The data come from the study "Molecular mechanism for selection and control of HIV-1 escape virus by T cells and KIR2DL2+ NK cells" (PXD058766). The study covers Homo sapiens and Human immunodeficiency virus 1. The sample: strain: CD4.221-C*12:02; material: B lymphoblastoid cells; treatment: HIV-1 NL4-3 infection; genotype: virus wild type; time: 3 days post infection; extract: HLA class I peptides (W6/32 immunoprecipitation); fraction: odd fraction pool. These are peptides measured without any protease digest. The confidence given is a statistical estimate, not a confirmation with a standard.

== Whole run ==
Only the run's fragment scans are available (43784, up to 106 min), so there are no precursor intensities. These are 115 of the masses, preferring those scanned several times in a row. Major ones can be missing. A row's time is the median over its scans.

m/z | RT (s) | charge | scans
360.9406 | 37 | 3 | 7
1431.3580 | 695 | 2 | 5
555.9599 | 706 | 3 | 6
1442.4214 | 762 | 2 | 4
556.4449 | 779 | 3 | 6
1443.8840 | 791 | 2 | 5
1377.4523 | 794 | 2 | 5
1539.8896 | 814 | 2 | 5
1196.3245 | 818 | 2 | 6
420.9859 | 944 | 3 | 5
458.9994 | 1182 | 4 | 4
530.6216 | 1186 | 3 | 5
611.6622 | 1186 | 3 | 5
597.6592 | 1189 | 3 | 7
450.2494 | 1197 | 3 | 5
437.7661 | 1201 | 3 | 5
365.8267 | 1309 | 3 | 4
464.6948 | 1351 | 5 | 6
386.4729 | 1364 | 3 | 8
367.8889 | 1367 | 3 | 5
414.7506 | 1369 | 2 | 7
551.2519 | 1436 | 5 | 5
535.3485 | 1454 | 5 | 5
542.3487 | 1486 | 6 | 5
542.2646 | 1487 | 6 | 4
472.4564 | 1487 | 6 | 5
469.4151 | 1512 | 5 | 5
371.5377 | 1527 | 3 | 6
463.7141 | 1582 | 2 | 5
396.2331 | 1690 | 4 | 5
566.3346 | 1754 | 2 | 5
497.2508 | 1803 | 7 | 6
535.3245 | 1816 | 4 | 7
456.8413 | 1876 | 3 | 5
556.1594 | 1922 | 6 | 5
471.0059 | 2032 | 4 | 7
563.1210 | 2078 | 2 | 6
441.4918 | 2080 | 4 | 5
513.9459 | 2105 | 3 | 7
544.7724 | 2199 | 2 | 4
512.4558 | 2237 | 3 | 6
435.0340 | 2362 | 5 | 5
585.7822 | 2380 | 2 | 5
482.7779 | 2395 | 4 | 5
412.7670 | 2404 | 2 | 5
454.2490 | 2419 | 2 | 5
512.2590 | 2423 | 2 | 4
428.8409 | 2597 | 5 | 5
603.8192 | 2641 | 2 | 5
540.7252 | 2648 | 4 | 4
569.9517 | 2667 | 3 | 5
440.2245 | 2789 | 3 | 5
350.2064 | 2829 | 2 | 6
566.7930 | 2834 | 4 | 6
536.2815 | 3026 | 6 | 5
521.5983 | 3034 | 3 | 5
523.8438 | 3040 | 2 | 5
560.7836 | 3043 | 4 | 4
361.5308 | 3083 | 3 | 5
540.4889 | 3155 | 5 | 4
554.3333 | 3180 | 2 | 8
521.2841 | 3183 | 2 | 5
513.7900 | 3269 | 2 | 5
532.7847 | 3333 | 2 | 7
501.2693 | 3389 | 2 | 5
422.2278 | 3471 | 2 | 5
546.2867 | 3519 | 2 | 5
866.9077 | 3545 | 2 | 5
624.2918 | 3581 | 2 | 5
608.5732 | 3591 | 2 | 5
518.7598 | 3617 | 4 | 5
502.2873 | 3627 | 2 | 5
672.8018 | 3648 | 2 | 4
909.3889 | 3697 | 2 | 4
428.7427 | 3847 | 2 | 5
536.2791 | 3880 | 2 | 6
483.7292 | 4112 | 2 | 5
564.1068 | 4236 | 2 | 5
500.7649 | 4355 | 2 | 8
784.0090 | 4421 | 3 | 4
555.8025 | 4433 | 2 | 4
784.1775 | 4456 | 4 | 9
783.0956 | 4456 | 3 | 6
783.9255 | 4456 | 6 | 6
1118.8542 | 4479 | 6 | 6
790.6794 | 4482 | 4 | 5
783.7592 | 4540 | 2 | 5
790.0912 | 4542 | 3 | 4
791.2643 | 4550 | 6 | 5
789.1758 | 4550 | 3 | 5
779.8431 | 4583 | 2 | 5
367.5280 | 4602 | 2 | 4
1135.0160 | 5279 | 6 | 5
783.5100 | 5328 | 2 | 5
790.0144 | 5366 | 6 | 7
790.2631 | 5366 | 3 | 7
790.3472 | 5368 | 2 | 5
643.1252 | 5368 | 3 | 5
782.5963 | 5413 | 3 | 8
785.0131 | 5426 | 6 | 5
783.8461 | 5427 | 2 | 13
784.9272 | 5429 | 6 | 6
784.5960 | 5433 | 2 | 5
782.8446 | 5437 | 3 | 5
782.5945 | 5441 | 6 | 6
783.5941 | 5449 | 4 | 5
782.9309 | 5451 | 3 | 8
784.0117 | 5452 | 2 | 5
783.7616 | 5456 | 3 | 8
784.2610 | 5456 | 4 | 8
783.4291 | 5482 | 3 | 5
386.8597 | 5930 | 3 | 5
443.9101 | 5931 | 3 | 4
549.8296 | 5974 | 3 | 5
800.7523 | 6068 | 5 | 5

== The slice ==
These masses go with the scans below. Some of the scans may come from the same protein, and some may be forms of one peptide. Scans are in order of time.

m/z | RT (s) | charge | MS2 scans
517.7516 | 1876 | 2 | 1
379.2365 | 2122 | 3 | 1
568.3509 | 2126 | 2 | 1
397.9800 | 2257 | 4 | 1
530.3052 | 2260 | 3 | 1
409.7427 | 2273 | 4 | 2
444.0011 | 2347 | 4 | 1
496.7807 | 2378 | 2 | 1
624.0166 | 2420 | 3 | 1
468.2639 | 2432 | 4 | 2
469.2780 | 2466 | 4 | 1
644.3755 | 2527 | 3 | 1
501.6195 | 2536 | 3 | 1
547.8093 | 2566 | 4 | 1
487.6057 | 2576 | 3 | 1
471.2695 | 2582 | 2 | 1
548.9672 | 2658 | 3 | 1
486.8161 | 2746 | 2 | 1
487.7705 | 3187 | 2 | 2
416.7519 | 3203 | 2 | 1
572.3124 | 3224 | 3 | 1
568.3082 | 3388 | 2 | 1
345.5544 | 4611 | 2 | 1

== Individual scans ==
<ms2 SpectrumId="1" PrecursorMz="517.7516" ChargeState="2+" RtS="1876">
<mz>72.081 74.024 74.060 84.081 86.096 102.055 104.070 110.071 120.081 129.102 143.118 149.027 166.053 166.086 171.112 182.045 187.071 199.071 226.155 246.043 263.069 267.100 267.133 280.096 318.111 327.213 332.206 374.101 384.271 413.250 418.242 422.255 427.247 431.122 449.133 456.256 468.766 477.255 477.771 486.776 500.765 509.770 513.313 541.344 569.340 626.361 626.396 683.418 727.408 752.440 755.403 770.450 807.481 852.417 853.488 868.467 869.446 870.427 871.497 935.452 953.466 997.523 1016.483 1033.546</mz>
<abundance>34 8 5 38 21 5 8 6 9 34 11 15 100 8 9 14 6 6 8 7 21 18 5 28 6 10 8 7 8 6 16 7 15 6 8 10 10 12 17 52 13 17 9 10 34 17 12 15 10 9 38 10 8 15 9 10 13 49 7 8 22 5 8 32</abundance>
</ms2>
Peptide: VARELGENM(+15.99) [0.99]
Protein: Centrin-3 (CETN3, O15182)
Assignments: 166.053 is y1; 755.403 is b7; 569.340 is b5; 72.081 is imm(V); 280.096 is y2; 86.096 is imm(L/I); 263.069 is y2-NH3; 626.361 is b6; 852.417 is b8-NH3; 869.446 is b8; 143.118 is a2; 456.256 is b4; 727.408 is a7; 541.344 is a5; 327.213 is b3; 171.112 is b2; 449.133 is y4-NH3; 102.055 is imm(E)

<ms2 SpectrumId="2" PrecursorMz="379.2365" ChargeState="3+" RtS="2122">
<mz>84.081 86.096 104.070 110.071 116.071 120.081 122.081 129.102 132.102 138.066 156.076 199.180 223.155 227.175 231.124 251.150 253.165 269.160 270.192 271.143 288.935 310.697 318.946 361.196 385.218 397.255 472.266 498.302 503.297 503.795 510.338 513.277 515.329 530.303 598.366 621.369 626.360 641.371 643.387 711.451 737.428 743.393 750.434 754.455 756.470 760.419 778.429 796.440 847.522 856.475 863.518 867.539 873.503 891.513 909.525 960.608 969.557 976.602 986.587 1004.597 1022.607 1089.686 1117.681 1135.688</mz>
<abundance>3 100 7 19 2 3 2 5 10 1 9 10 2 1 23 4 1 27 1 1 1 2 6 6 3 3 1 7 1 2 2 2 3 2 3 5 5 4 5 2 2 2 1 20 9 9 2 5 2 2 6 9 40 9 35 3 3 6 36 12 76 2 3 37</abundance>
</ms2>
Peptide: IIRDQIKHL [0.99]
Protein: Protein bicaudal D homolog 2 (BICD2, Q8TD16) (or a close relative)
Assignments: 86.096 is imm(L/I); 1022.607 is y8; 1135.688 is precursor; 986.587 is b8-H2O; 909.525 is y7; 269.160 is y2; 110.071 is imm(H); 1004.597 is b8; 199.180 is a2; 132.102 is y1; 891.513 is y7-H2O; 867.539 is b7; 498.302 is b4; 976.602 is a8; 626.360 is b5; 621.369 is y5-NH3; 251.150 is y2-H2O; 385.218 is IRD internal; 397.255 is y3; 598.366 is a5; 84.081 is imm(K-NH3); 513.277 is IRDQ internal; 510.338 is y4; 227.175 is b2; 270.192 is IR internal; 503.297 is y8-NH3(2+)

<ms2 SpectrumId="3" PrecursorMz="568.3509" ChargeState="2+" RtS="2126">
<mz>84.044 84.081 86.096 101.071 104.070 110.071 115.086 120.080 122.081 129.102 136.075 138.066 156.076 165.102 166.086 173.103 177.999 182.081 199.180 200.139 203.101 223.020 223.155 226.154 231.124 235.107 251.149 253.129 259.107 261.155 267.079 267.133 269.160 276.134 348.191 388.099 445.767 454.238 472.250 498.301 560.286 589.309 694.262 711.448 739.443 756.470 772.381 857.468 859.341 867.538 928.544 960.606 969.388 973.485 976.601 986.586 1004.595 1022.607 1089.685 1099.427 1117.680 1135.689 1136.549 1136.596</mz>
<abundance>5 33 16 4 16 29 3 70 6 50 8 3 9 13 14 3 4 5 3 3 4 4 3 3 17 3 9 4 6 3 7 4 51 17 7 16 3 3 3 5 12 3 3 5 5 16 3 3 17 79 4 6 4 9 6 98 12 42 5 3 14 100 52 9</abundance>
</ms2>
The same neutral mass as scan 2, in a different charge state and at about the same time. Shared peaks include scan 2's b4, b7, b8, y2 and y8.
Peptide: IIRDQIKHL [0.98]
Protein: Protein bicaudal D homolog 2 (BICD2, Q8TD16) (or a close relative)
Assignments: 1135.689 is precursor; 986.586 is b8-H2O; 867.538 is b7; 269.160 is y2; 1022.607 is y8; 84.081 is imm(K-NH3); 110.071 is imm(H); 86.096 is imm(L/I); 1004.595 is b8; 251.149 is y2-H2O; 976.601 is a8; 84.044 is imm(Q-NH3); 739.443 is b6; 498.301 is b4; 711.448 is a6; 101.071 is imm(Q); 199.180 is a2

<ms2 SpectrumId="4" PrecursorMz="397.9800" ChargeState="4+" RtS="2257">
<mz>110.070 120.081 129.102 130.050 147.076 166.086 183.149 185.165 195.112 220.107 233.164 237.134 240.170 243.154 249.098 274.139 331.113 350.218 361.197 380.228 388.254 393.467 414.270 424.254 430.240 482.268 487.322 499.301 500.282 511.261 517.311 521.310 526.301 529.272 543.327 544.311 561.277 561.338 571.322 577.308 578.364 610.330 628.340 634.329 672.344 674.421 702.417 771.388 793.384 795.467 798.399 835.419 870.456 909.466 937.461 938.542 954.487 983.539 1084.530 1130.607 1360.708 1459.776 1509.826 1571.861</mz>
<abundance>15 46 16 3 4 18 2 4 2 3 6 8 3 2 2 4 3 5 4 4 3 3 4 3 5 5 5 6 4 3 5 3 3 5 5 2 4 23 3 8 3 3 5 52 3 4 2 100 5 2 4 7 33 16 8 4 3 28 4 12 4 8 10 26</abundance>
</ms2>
Peptide: KKTTFIVHGFRPTG [0.99]
Protein: Lipase member H (LIPH, Q8WWY8)
Assignments: 771.388 is y7; 634.329 is y6; 120.081 is imm(F); 870.456 is y8; 983.539 is y9; 129.102 is b2(2+); 110.070 is imm(H); 1130.607 is y10; 237.134 is VH internal; 577.308 is y5; 350.218 is IVH internal; 430.240 is y4; 938.542 is b8-NH3; 361.197 is GFR internal; 274.139 is y3; 571.322 is b10-H2O(2+); 240.170 is b2-NH3; 702.417 is b6-NH3

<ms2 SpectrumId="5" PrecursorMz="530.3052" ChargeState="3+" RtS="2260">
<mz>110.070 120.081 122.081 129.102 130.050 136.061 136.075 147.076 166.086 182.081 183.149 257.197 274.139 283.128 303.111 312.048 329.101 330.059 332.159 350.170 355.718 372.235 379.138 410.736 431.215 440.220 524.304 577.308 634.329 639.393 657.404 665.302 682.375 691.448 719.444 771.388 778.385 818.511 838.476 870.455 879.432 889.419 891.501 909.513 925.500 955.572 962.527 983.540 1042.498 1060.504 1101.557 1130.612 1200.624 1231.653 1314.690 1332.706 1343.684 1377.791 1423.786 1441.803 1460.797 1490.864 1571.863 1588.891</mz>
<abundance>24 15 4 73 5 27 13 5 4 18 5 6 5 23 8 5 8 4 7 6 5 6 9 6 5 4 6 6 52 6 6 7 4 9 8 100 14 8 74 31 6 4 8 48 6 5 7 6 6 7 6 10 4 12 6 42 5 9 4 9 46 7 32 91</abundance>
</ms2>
Same neutral mass as scan 4, in a different charge state and at about the same time. Shared peaks include scan 4's b2(2+), y3, y5, y6, y7, y8, y9 and y10.
Peptide: KKTTFIVHGFRPTG [0.99]
Protein: Lipase member H (LIPH, Q8WWY8)
Assignments: 771.388 is y7; 1588.891 is precursor; 129.102 is b2(2+); 634.329 is y6; 1460.797 is y13; 1332.706 is y12; 870.455 is y8; 110.070 is imm(H); 120.081 is imm(F); 1231.653 is y11; 1130.612 is y10; 691.448 is a6; 818.511 is b7; 719.444 is b6; 332.159 is TTF-H2O internal; 524.304 is precursor-H2O(3+); 257.197 is b2; 350.170 is TTF internal; 983.540 is y9; 1314.690 is y12-H2O; 577.308 is y5; 955.572 is b8; 274.139 is y3

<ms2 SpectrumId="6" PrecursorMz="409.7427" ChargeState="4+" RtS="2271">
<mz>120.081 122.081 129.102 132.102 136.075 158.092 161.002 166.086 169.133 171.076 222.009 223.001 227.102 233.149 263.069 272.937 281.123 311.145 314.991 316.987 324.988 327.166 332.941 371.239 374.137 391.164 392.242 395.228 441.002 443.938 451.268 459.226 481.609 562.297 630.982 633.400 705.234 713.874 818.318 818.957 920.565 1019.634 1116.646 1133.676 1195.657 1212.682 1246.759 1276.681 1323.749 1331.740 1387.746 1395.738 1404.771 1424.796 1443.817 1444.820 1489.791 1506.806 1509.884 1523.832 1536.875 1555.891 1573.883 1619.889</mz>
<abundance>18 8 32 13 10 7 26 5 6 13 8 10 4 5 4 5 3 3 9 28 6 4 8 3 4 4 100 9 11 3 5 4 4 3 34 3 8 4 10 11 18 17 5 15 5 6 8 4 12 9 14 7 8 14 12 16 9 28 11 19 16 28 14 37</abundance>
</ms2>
Peptide: not identified

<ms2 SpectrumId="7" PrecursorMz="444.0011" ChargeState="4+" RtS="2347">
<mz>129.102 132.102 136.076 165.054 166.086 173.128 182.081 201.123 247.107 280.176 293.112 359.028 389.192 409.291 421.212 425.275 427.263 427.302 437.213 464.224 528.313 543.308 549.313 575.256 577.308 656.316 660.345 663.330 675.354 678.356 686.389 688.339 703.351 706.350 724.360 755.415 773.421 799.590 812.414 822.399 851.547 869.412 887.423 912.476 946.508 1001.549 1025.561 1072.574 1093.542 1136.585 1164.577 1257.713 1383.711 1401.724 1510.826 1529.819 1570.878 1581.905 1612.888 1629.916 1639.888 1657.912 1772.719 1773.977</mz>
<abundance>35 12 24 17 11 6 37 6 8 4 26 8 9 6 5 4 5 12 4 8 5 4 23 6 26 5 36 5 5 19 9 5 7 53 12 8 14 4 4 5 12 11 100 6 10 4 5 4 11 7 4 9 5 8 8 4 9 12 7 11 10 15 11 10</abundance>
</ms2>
Peptide: KKTTFIVHGFRPTGSP [0.60]
Protein: Lipase member H (LIPH, Q8WWY8), if the peptide is right
Assignments: 129.102 is b2(2+); 1657.912 is b15; 1629.916 is a15; 1639.888 is b15-H2O; 1570.878 is b14

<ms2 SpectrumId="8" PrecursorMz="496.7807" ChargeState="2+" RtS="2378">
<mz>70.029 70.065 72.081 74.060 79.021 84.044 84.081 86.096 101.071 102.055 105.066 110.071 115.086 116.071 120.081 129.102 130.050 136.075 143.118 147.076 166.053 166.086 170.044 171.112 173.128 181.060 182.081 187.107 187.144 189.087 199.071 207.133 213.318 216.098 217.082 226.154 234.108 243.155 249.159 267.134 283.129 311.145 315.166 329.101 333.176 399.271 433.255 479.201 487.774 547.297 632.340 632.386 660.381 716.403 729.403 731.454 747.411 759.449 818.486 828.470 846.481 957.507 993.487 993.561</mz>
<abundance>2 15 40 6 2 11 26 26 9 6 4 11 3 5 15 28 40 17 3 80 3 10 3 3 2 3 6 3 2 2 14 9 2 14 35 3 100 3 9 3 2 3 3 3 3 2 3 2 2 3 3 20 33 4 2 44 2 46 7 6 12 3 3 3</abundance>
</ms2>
Peptide: YIRGGIVSQ [0.99]
Protein: Ubiquitin-like modifier-activating enzyme 1 (UBA1, P22314)
Assignments: 234.108 is y2; 147.076 is y1; 759.449 is b7; 731.454 is a7; 72.081 is imm(V); 130.050 is y1-NH3; 217.082 is y2-NH3; 660.381 is b6; 86.096 is imm(L/I); 632.386 is a6; 136.075 is imm(Y); 216.098 is y2-H2O; 846.481 is b8; 84.044 is imm(Q-NH3); 249.159 is a2; 101.071 is imm(Q); 818.486 is a8; 828.470 is b8-H2O; 716.403 is y7; 315.166 is y3-H2O; 433.255 is b3; 143.118 is GI-CO internal; 333.176 is y3; 547.297 is b5; 187.107 is VS internal; 171.112 is GI internal; 487.774 is precursor-H2O(2+)

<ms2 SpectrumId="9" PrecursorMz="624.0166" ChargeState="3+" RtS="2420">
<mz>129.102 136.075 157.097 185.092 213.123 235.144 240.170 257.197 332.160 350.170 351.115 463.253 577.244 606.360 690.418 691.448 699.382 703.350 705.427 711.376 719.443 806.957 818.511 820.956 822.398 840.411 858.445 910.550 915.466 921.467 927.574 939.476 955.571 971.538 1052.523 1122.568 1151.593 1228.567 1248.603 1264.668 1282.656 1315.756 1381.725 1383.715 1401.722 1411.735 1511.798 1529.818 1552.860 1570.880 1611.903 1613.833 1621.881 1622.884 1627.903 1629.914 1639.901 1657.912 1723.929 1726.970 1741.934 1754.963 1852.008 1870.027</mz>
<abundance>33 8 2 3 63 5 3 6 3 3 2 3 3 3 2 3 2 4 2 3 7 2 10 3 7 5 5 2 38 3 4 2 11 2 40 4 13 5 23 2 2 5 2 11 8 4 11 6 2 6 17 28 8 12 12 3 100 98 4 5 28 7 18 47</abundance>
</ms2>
Relative to scan 5, the neutral mass is about 281.13 Da heavier. Recurring here: that scan's b2, b2(2+), b6, b7 and b8. Shifted by that mass: that scan's y5 to 858.445 (y8 here), y6 to 915.466 (y9 here), y7 to 1052.523 (y10 here), y8 to 1151.593 (y11 here), y9 to 1264.668 (y12 here).
Peptide: KKTTFIVHGFRPTGSPP [0.99]
Protein: Lipase member H (LIPH, Q8WWY8)
Assignments: 1639.901 is b15-H2O; 1657.912 is b15; 213.123 is y2; 1870.027 is precursor; 1052.523 is y10; 915.466 is y9; 129.102 is b2(2+); 1741.934 is y16; 1613.833 is y15; 1151.593 is y11; 955.571 is b8; 818.511 is b7; 1754.963 is b16; 719.443 is b6; 1570.880 is b14; 257.197 is b2; 1315.756 is b11; 858.445 is y8; 1726.970 is a16; 1723.929 is y16-H2O; 1411.735 is y13; 927.574 is a8; 691.448 is a6; 185.092 is SP internal; 350.170 is TTF internal; 463.253 is TTFI internal; 711.376 is y7; 332.160 is TTF-H2O internal; 606.360 is b5; 240.170 is b2-NH3; 1629.914 is a15; 157.097 is SP-CO internal; 1264.668 is y12; 1552.860 is b14-H2O

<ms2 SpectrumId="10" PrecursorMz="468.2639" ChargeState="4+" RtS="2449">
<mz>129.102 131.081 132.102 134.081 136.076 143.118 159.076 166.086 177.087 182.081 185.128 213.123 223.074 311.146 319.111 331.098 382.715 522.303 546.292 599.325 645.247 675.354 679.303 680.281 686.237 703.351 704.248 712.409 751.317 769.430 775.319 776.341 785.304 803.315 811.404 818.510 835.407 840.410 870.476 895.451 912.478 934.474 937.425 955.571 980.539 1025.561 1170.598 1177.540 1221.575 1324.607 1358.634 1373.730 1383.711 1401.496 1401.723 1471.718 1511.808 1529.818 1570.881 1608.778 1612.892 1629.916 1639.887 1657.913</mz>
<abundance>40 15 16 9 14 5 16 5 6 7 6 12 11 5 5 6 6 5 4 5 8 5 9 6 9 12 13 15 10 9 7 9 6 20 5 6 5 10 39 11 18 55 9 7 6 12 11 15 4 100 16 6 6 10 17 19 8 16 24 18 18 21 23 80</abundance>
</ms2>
The same neutral mass as scan 9, in a different charge state and at about the same time. Shared peaks include scan 9's b2(2+), b7, b8, b14, b15 and y2.
Peptide: KKTTFIVHGFRPTGSPP [0.90]
Protein: Lipase member H (LIPH, Q8WWY8)
Assignments: 1657.913 is b15; 129.102 is b2(2+); 1570.881 is b14; 1629.916 is a15; 213.123 is y2; 955.571 is b8; 818.510 is b7

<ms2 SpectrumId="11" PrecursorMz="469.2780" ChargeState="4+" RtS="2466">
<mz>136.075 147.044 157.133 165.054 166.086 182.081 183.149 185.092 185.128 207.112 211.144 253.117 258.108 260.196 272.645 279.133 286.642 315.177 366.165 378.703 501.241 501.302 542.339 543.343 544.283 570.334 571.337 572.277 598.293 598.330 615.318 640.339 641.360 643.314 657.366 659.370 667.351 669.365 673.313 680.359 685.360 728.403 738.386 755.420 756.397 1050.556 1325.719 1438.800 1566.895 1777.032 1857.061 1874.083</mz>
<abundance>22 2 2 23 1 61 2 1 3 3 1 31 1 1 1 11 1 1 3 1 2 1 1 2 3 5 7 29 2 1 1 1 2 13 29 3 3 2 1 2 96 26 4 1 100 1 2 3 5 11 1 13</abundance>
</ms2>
Peptide: PPLKLFKNQKYQELK [0.90]
Protein: Calpain-6 (CAPN6, Q9Y6Q1)
Assignments: 136.075 is imm(Y); 1874.083 is precursor; 1777.032 is y14; 1566.895 is y12; 1438.800 is y11; 1325.719 is y10; 680.359 is y5; 260.196 is y2; 1050.556 is y8

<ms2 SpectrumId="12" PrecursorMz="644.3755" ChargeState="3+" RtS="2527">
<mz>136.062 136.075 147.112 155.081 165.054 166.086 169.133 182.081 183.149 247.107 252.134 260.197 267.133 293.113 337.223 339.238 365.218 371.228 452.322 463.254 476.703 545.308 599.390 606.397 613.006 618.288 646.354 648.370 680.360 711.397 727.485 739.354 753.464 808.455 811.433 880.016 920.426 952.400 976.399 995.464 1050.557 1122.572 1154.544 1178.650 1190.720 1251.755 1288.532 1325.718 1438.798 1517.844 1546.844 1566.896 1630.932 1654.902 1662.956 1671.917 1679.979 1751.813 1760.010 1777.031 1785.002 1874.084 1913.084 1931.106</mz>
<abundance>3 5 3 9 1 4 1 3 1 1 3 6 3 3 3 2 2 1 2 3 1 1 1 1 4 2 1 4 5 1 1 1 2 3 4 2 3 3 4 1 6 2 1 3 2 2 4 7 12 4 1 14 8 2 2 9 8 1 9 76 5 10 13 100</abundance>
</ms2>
Compared with scan 11, the neutral mass is about 57.02 Da heavier. Shared peaks include that scan's y2, y5, y8, y10, y11, y12 and y14.
Peptide: GPPLKLFKNQKYQELK [0.99]
Protein: Calpain-6 (CAPN6, Q9Y6Q1)
Assignments: 1931.106 is precursor; 1777.031 is y14; 1566.896 is y12; 1438.798 is y11; 1874.084 is y15; 155.081 is b2; 1760.010 is y14-NH3; 1671.917 is b14; 1679.979 is y13; 1325.718 is y10; 1050.557 is y8; 260.197 is y2; 1785.002 is b15; 680.360 is y5; 136.075 is imm(Y); 1178.650 is y9; 808.455 is y6; 147.112 is y1; 337.223 is a4; 252.134 is b3; 365.218 is b4; 1654.902 is b14-NH3; 452.322 is PLKL internal; 880.016 is y14-H2O(2+); 339.238 is PLK internal; 1251.755 is b11; 753.464 is b7; 1662.956 is y13-NH3; 371.228 is y3-H2O; 606.397 is b6; 727.485 is PLKLFK internal; 711.397 is y11-NH3(2+); 599.390 is PLKLF internal

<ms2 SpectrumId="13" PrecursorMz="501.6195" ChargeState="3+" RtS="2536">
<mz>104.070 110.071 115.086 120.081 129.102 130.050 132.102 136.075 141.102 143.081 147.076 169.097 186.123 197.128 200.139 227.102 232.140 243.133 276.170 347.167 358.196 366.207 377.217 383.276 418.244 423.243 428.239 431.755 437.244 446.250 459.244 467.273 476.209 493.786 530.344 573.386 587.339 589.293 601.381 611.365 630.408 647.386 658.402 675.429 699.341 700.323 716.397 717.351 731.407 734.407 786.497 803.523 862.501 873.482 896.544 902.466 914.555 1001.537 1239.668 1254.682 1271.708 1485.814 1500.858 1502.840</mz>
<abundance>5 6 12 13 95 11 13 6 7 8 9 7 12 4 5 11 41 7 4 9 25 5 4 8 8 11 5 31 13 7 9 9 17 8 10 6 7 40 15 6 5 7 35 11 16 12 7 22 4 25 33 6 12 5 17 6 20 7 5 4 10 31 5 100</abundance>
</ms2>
Peptide: RLIFAGKQLEDGR [0.99]
Protein: Ubiquitin-ribosomal protein eL40 fusion protein (UBA52, P62987) (or a close relative)
Assignments: 1502.840 is precursor; 232.140 is y2; 589.293 is y5; 658.402 is b6; 786.497 is b7; 717.351 is y6; 914.555 is b8; 896.544 is b8-H2O; 476.209 is y4; 699.341 is y6-H2O; 601.381 is b5; 120.081 is imm(F); 700.323 is y6-NH3; 1271.708 is b11; 530.344 is b4; 347.167 is y3; 383.276 is b3; 902.466 is y8; 573.386 is a5; 630.408 is a6; 1254.682 is b11-NH3

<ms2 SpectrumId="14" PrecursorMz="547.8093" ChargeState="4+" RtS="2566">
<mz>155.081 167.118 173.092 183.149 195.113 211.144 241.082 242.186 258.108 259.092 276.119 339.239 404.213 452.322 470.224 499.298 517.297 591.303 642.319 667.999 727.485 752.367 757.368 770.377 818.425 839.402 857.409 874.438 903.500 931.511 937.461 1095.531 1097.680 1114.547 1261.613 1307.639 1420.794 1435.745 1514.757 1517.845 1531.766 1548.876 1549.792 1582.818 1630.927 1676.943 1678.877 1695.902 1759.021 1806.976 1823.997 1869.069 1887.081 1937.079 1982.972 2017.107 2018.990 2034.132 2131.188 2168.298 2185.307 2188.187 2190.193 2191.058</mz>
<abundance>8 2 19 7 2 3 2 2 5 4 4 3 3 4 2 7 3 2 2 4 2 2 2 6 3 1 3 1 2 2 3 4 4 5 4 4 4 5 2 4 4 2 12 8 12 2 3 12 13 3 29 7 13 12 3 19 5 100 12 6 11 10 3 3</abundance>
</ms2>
Compared with scan 12, this peptide measures about 257.10 Da heavier. Shared peaks include scan 12's b2. Moved by the same mass: that scan's y1 to 404.213 (y3 here), y2 to 517.297 (y4 here), y5 to 937.461 (y7 here), y9 to 1435.745 (y11 here), y10 to 1582.818 (y12 here).
Peptide: GPPLKLFKNQKYQELKQE [0.99]
Protein: Calpain-6 (CAPN6, Q9Y6Q1)
Assignments: 2034.132 is y16; 1823.997 is y14; 2017.107 is y16-NH3; 2131.188 is y17; 1937.079 is y15; 1695.902 is y13; 155.081 is b2; 1582.818 is y12; 183.149 is PL-CO internal; 499.298 is KNQK internal; 258.108 is y2-H2O; 1435.745 is y11; 259.092 is y2-NH3; 452.322 is PLKL internal; 276.119 is y2; 1678.877 is y13-NH3; 1806.976 is y14-NH3; 937.461 is y7; 211.144 is PL internal; 404.213 is y3; 517.297 is y4; 339.239 is PLK internal; 242.186 is LK internal; 727.485 is PLKLFK internal; 903.500 is y14-H2O(2+); 195.113 is PP internal; 757.368 is y6-NH3; 167.118 is PP-CO internal

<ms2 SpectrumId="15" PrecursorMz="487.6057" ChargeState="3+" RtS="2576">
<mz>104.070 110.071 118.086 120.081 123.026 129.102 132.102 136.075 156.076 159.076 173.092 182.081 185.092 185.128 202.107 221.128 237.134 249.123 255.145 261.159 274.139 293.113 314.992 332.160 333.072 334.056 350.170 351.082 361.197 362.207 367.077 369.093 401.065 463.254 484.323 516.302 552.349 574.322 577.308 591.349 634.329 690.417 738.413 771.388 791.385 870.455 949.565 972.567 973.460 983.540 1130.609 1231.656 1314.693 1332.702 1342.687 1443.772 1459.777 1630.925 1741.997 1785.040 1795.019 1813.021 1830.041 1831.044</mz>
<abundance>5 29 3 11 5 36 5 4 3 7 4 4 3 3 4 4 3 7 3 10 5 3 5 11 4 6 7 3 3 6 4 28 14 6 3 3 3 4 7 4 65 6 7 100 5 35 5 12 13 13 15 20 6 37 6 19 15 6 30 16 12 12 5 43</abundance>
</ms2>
Relative to scan 4, the neutral mass is about 128.10 Da lighter. The peaks in common include that scan's y3, y5, y6, y7, y8, y9 and y10.
Peptide: KTTFIVHGFRPTG [0.99]
Protein: Lipase member H (LIPH, Q8WWY8)
Assignments: 771.388 is y7; 634.329 is y6; 1332.702 is y12; 870.455 is y8; 110.071 is imm(H); 1231.656 is y11; 1130.609 is y10; 983.540 is y9; 120.081 is imm(F); 332.160 is TTF-H2O internal; 261.159 is FI internal; 159.076 is y2-H2O; 249.123 is TF internal; 350.170 is TTF internal; 577.308 is y5; 1314.693 is y12-H2O; 362.207 is TFI internal; 463.254 is TTFI internal; 690.417 is b6; 274.139 is y3; 591.349 is b5; 221.128 is TF-CO internal; 574.322 is b5-NH3; 237.134 is VH internal; 361.197 is GFR internal

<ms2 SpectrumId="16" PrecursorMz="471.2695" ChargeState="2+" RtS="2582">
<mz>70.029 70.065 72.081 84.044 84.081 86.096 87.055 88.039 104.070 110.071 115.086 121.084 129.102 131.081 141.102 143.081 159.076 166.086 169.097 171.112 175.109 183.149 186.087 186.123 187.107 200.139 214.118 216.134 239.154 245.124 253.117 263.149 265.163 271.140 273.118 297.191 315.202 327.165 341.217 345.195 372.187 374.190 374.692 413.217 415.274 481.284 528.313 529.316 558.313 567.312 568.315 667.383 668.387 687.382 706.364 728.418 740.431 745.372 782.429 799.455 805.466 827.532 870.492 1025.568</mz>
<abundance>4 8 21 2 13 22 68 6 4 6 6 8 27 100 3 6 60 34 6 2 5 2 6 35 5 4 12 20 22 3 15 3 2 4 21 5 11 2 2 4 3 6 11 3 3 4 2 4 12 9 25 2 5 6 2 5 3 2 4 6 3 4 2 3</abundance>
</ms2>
Peptide: AAAGIHVRF [0.99]
Protein: Protein MFI (MFI, Q8NCR3)
Assignments: 186.123 is a3; 166.086 is y1; 86.096 is imm(L/I); 72.081 is imm(V); 214.118 is b3; 558.313 is y4; 799.455 is y7; 143.081 is b2; 115.086 is a2; 110.071 is imm(H); 728.418 is y6; 271.140 is b4; 782.429 is y7-NH3; 870.492 is y8

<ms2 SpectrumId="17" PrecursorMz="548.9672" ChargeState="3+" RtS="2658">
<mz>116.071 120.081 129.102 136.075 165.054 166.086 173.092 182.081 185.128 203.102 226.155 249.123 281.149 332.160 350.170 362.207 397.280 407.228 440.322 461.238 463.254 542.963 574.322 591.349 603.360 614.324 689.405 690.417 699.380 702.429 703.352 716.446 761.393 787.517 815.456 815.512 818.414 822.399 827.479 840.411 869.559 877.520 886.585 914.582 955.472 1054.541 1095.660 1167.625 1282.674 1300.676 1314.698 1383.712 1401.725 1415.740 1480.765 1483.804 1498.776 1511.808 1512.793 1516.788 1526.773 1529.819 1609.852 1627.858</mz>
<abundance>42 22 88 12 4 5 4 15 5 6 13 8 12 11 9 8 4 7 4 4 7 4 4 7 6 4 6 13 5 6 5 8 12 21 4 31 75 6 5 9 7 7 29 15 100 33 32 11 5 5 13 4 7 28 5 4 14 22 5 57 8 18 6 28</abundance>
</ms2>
Compared with scan 15, this peptide measures about 184.08 Da heavier. The peaks in common include scan 15's b5 and b6. Shifted by that mass: scan 15's y5 to 761.393 (y7 here), y6 to 818.414 (y8 here), y7 to 955.472 (y9 here), y8 to 1054.541 (y10 here), y9 to 1167.625 (y11 here).
Peptide: KTTFIVHGFRPTGSP [0.99]
Protein: Lipase member H (LIPH, Q8WWY8)
Assignments: 955.472 is y9; 818.414 is y8; 1516.788 is y14; 116.071 is y1; 1054.541 is y10; 1415.740 is y13; 120.081 is imm(F); 1511.808 is b14-H2O; 1529.819 is b14; 1498.776 is y14-H2O; 1314.698 is y12; 690.417 is b6; 761.393 is y7; 1167.625 is y11; 332.160 is TTF-H2O internal; 350.170 is TTF internal; 362.207 is TFI internal; 249.123 is TF internal; 591.349 is b5; 463.254 is TTFI internal; 203.102 is y2; 827.479 is b7; 1512.793 is b14-NH3; 614.324 is y6; 574.322 is b5-NH3; 542.963 is precursor-H2O(3+); 461.238 is b4-NH3

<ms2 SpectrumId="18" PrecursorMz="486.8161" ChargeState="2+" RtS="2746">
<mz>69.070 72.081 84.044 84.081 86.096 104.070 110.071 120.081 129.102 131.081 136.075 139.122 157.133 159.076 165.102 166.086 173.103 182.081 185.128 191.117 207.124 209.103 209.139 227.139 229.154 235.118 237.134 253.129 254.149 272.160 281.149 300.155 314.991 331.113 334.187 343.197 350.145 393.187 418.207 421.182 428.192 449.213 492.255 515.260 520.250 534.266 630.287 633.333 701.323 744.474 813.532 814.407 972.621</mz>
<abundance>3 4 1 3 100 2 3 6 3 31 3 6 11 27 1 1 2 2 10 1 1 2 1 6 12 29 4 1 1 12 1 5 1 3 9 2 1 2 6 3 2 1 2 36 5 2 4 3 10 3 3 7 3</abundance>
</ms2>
Peptide: FAKKGVLPL [0.55]
Protein: Protein PRR14L (PRR14L, Q5THK1), if the peptide is right
Assignments: 86.096 is imm(L/I); 229.154 is y2; 120.081 is imm(F); 72.081 is imm(V); 744.474 is b7; 84.081 is imm(K-NH3); 972.621 is precursor; 191.117 is a2

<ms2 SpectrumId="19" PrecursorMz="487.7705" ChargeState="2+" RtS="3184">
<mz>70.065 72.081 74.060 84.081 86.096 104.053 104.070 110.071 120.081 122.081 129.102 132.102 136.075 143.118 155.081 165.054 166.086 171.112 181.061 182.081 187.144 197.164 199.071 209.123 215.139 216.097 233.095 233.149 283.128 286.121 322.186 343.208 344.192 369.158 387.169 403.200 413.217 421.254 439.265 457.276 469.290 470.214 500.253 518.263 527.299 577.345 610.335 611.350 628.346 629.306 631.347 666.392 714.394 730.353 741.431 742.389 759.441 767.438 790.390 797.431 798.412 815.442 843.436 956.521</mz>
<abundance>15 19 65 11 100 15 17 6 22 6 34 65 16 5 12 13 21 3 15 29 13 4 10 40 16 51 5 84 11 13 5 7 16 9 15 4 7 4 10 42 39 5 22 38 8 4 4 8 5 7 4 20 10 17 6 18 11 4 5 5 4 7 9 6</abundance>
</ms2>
Peptide: SQKIPGMTL [0.99]
Protein: Mitotic checkpoint serine/threonine-protein kinase BUB1 beta (BUB1B, O60566)
Assignments: 86.096 is imm(L/I); 233.149 is y2; 74.060 is imm(T); 132.102 is y1; 216.097 is b2; 457.276 is b4; 518.263 is y5; 500.253 is y5-H2O; 742.389 is b7; 215.139 is y2-H2O; 344.192 is b3; 387.169 is PGMT internal; 70.065 is imm(P); 104.053 is imm(M); 286.121 is PGM internal; 155.081 is PG internal; 759.441 is y7; 84.081 is imm(K-NH3); 439.265 is b4-H2O; 714.394 is a7; 199.071 is b2-NH3; 843.436 is b8; 611.350 is b6; 815.442 is a8; 413.217 is b8-H2O(2+); 741.431 is y7-H2O; 233.095 is MT internal; 403.200 is y4-H2O; 631.347 is y6

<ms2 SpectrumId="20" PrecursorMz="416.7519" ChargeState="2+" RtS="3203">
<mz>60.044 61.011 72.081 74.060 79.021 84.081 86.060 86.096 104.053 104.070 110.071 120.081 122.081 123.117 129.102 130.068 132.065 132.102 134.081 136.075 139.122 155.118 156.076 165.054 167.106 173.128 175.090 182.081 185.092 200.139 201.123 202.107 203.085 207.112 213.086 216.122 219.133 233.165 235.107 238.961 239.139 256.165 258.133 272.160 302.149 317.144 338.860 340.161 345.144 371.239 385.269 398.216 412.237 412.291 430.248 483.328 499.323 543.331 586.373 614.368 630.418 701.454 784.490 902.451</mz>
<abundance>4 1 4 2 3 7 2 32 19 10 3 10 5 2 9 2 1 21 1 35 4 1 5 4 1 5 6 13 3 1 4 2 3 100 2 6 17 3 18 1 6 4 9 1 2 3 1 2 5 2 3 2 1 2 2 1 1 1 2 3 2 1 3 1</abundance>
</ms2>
Peptide: MAKVLASL [0.99]
Protein: Ran GTPase-activating protein 1 (RANGAP1, P46060)
Assignments: 207.112 is b4-NH3(2+); 86.096 is imm(L/I); 132.102 is y1; 104.053 is imm(M); 219.133 is y2; 84.081 is imm(K-NH3); 175.090 is a2; 60.044 is imm(S); 72.081 is imm(V); 201.123 is y2-H2O; 203.085 is b2; 614.368 is b6; 586.373 is a6; 412.291 is AKVL internal; 630.418 is y6; 430.248 is b4; 543.331 is b5; 701.454 is y7; 272.160 is y3-H2O; 412.237 is b4-H2O; 200.139 is AK internal

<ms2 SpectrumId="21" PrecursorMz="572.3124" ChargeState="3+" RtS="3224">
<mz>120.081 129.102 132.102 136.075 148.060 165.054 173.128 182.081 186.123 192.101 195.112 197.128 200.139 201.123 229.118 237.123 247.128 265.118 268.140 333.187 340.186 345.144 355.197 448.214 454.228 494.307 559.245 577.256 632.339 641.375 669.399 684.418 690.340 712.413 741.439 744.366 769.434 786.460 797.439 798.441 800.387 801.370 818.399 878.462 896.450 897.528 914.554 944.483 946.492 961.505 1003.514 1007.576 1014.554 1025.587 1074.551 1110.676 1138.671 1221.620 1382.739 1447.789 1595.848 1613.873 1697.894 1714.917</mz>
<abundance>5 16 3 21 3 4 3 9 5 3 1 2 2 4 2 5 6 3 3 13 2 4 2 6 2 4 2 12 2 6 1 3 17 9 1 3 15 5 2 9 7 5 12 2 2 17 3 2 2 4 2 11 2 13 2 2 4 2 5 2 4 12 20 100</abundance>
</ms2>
Peptide: (-17.03)-QRLIFAGKQLEDGRT [0.99]
Protein: Ubiquitin-ribosomal protein eL40 fusion protein (UBA52, P62987) (or a close relative)
Assignments: 1714.917 is precursor; 690.340 is y6; 897.528 is b8; 769.434 is b7; 1025.587 is b9; 333.187 is y3; 818.399 is y7; 577.256 is y5; 1007.576 is b9-H2O; 798.441 is b14(2+); 712.413 is b6; 800.387 is y7-H2O; 448.214 is y4; 641.375 is b5; 120.081 is imm(F); 186.123 is GK internal; 1382.739 is b12; 801.370 is y7-NH3; 494.307 is b4; 1138.671 is b10; 1595.848 is b14; 684.418 is a6; 268.140 is b2; 1003.514 is y9; 1221.620 is y11; 1110.676 is a10; 946.492 is y8; 1074.551 is y10; 559.245 is y5-H2O; 1447.789 is y13; 741.439 is a7

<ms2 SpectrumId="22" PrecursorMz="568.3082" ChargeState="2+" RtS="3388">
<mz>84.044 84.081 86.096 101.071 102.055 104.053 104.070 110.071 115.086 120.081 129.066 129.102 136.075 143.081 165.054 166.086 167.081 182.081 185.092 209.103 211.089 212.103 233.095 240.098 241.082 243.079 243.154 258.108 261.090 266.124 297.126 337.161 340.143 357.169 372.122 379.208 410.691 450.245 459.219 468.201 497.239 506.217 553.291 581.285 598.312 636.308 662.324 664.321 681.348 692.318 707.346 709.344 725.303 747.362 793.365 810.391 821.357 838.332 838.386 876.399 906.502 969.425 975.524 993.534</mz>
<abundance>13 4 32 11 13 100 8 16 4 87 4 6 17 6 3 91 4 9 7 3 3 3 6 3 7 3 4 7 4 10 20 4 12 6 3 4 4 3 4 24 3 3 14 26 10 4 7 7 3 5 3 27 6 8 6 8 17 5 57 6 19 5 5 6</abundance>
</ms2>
Peptide: AASPNAEIHIL [0.60]
Protein: Kinesin-like protein KIF22 (KIF22, Q14807), if the peptide is right
Assignments: 86.096 is imm(L/I); 906.502 is y8; 110.071 is imm(H); 102.055 is imm(E); 84.044 is imm(E-H2O); 993.534 is y9; 143.081 is b2; 975.524 is y9-H2O; 115.086 is a2; 212.103 is b3-H2O

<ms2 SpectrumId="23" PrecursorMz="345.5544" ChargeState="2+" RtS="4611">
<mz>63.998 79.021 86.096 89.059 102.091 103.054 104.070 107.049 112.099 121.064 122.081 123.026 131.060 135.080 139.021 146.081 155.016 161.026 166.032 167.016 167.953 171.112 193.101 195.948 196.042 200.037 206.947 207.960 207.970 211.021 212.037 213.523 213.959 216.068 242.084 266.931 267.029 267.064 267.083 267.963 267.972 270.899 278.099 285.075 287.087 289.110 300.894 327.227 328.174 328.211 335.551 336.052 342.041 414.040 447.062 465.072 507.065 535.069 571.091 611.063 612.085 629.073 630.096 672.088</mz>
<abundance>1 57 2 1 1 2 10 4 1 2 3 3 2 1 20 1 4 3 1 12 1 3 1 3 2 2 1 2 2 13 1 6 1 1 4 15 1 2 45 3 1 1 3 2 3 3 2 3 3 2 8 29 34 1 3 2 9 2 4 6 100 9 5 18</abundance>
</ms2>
Peptide: no reliable match

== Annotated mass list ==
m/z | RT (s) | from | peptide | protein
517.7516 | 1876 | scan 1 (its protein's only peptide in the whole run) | VARELGENM(+15.99) | CETN3 (rests on one peptide)
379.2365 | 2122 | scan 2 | IIRDQIKHL | BICD2 (or a close relative)
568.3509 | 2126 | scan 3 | IIRDQIKHL | BICD2 (or a close relative)
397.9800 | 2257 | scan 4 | KKTTFIVHGFRPTG | LIPH
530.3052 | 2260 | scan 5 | KKTTFIVHGFRPTG | LIPH
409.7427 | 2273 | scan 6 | unknown | -
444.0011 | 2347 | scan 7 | KKTTFIVHGFRPTGSP (uncertain) | LIPH, if the peptide is right
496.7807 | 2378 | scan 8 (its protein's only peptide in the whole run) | YIRGGIVSQ | UBA1 (rests on one peptide)
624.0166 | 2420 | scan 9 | KKTTFIVHGFRPTGSPP | LIPH
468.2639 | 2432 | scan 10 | KKTTFIVHGFRPTGSPP | LIPH
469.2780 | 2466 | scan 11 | PPLKLFKNQKYQELK | CAPN6
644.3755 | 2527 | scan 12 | GPPLKLFKNQKYQELK | CAPN6
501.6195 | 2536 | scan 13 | RLIFAGKQLEDGR | UBA52 (or a close relative)
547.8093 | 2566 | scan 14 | GPPLKLFKNQKYQELKQE | CAPN6
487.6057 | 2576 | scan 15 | KTTFIVHGFRPTG | LIPH
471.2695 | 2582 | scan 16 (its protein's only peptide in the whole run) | AAAGIHVRF | MFI (rests on one peptide)
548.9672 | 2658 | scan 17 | KTTFIVHGFRPTGSP | LIPH
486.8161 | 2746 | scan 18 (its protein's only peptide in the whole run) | FAKKGVLPL (uncertain) | PRR14L, if the peptide is right (rests on one peptide)
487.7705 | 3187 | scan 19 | SQKIPGMTL | BUB1B
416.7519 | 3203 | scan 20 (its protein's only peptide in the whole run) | MAKVLASL | RANGAP1 (rests on one peptide)
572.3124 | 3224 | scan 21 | (-17.03)-QRLIFAGKQLEDGRT | UBA52 (or a close relative)
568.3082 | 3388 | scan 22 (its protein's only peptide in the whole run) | AASPNAEIHIL (uncertain) | KIF22, if the peptide is right (rests on one peptide)
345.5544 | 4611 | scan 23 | unknown | -

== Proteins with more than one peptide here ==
- Scans 4, 5, 9, 10, 15 and 17: 4 peptides of Lipase member H (LIPH, Q8WWY8). These scans cover residues 69-85 of its 451 residues. Scan 7 may belong here too.
- Scans 11, 12 and 14: 3 peptides of Calpain-6 (CAPN6, Q9Y6Q1). These scans cover residues 2-19 of its 641 residues.
- Scans 13 and 21: 2 peptides of Ubiquitin-ribosomal protein eL40 fusion protein (UBA52, P62987). These scans cover residues 41-55 of its 128 residues. Each could also come from a close relative.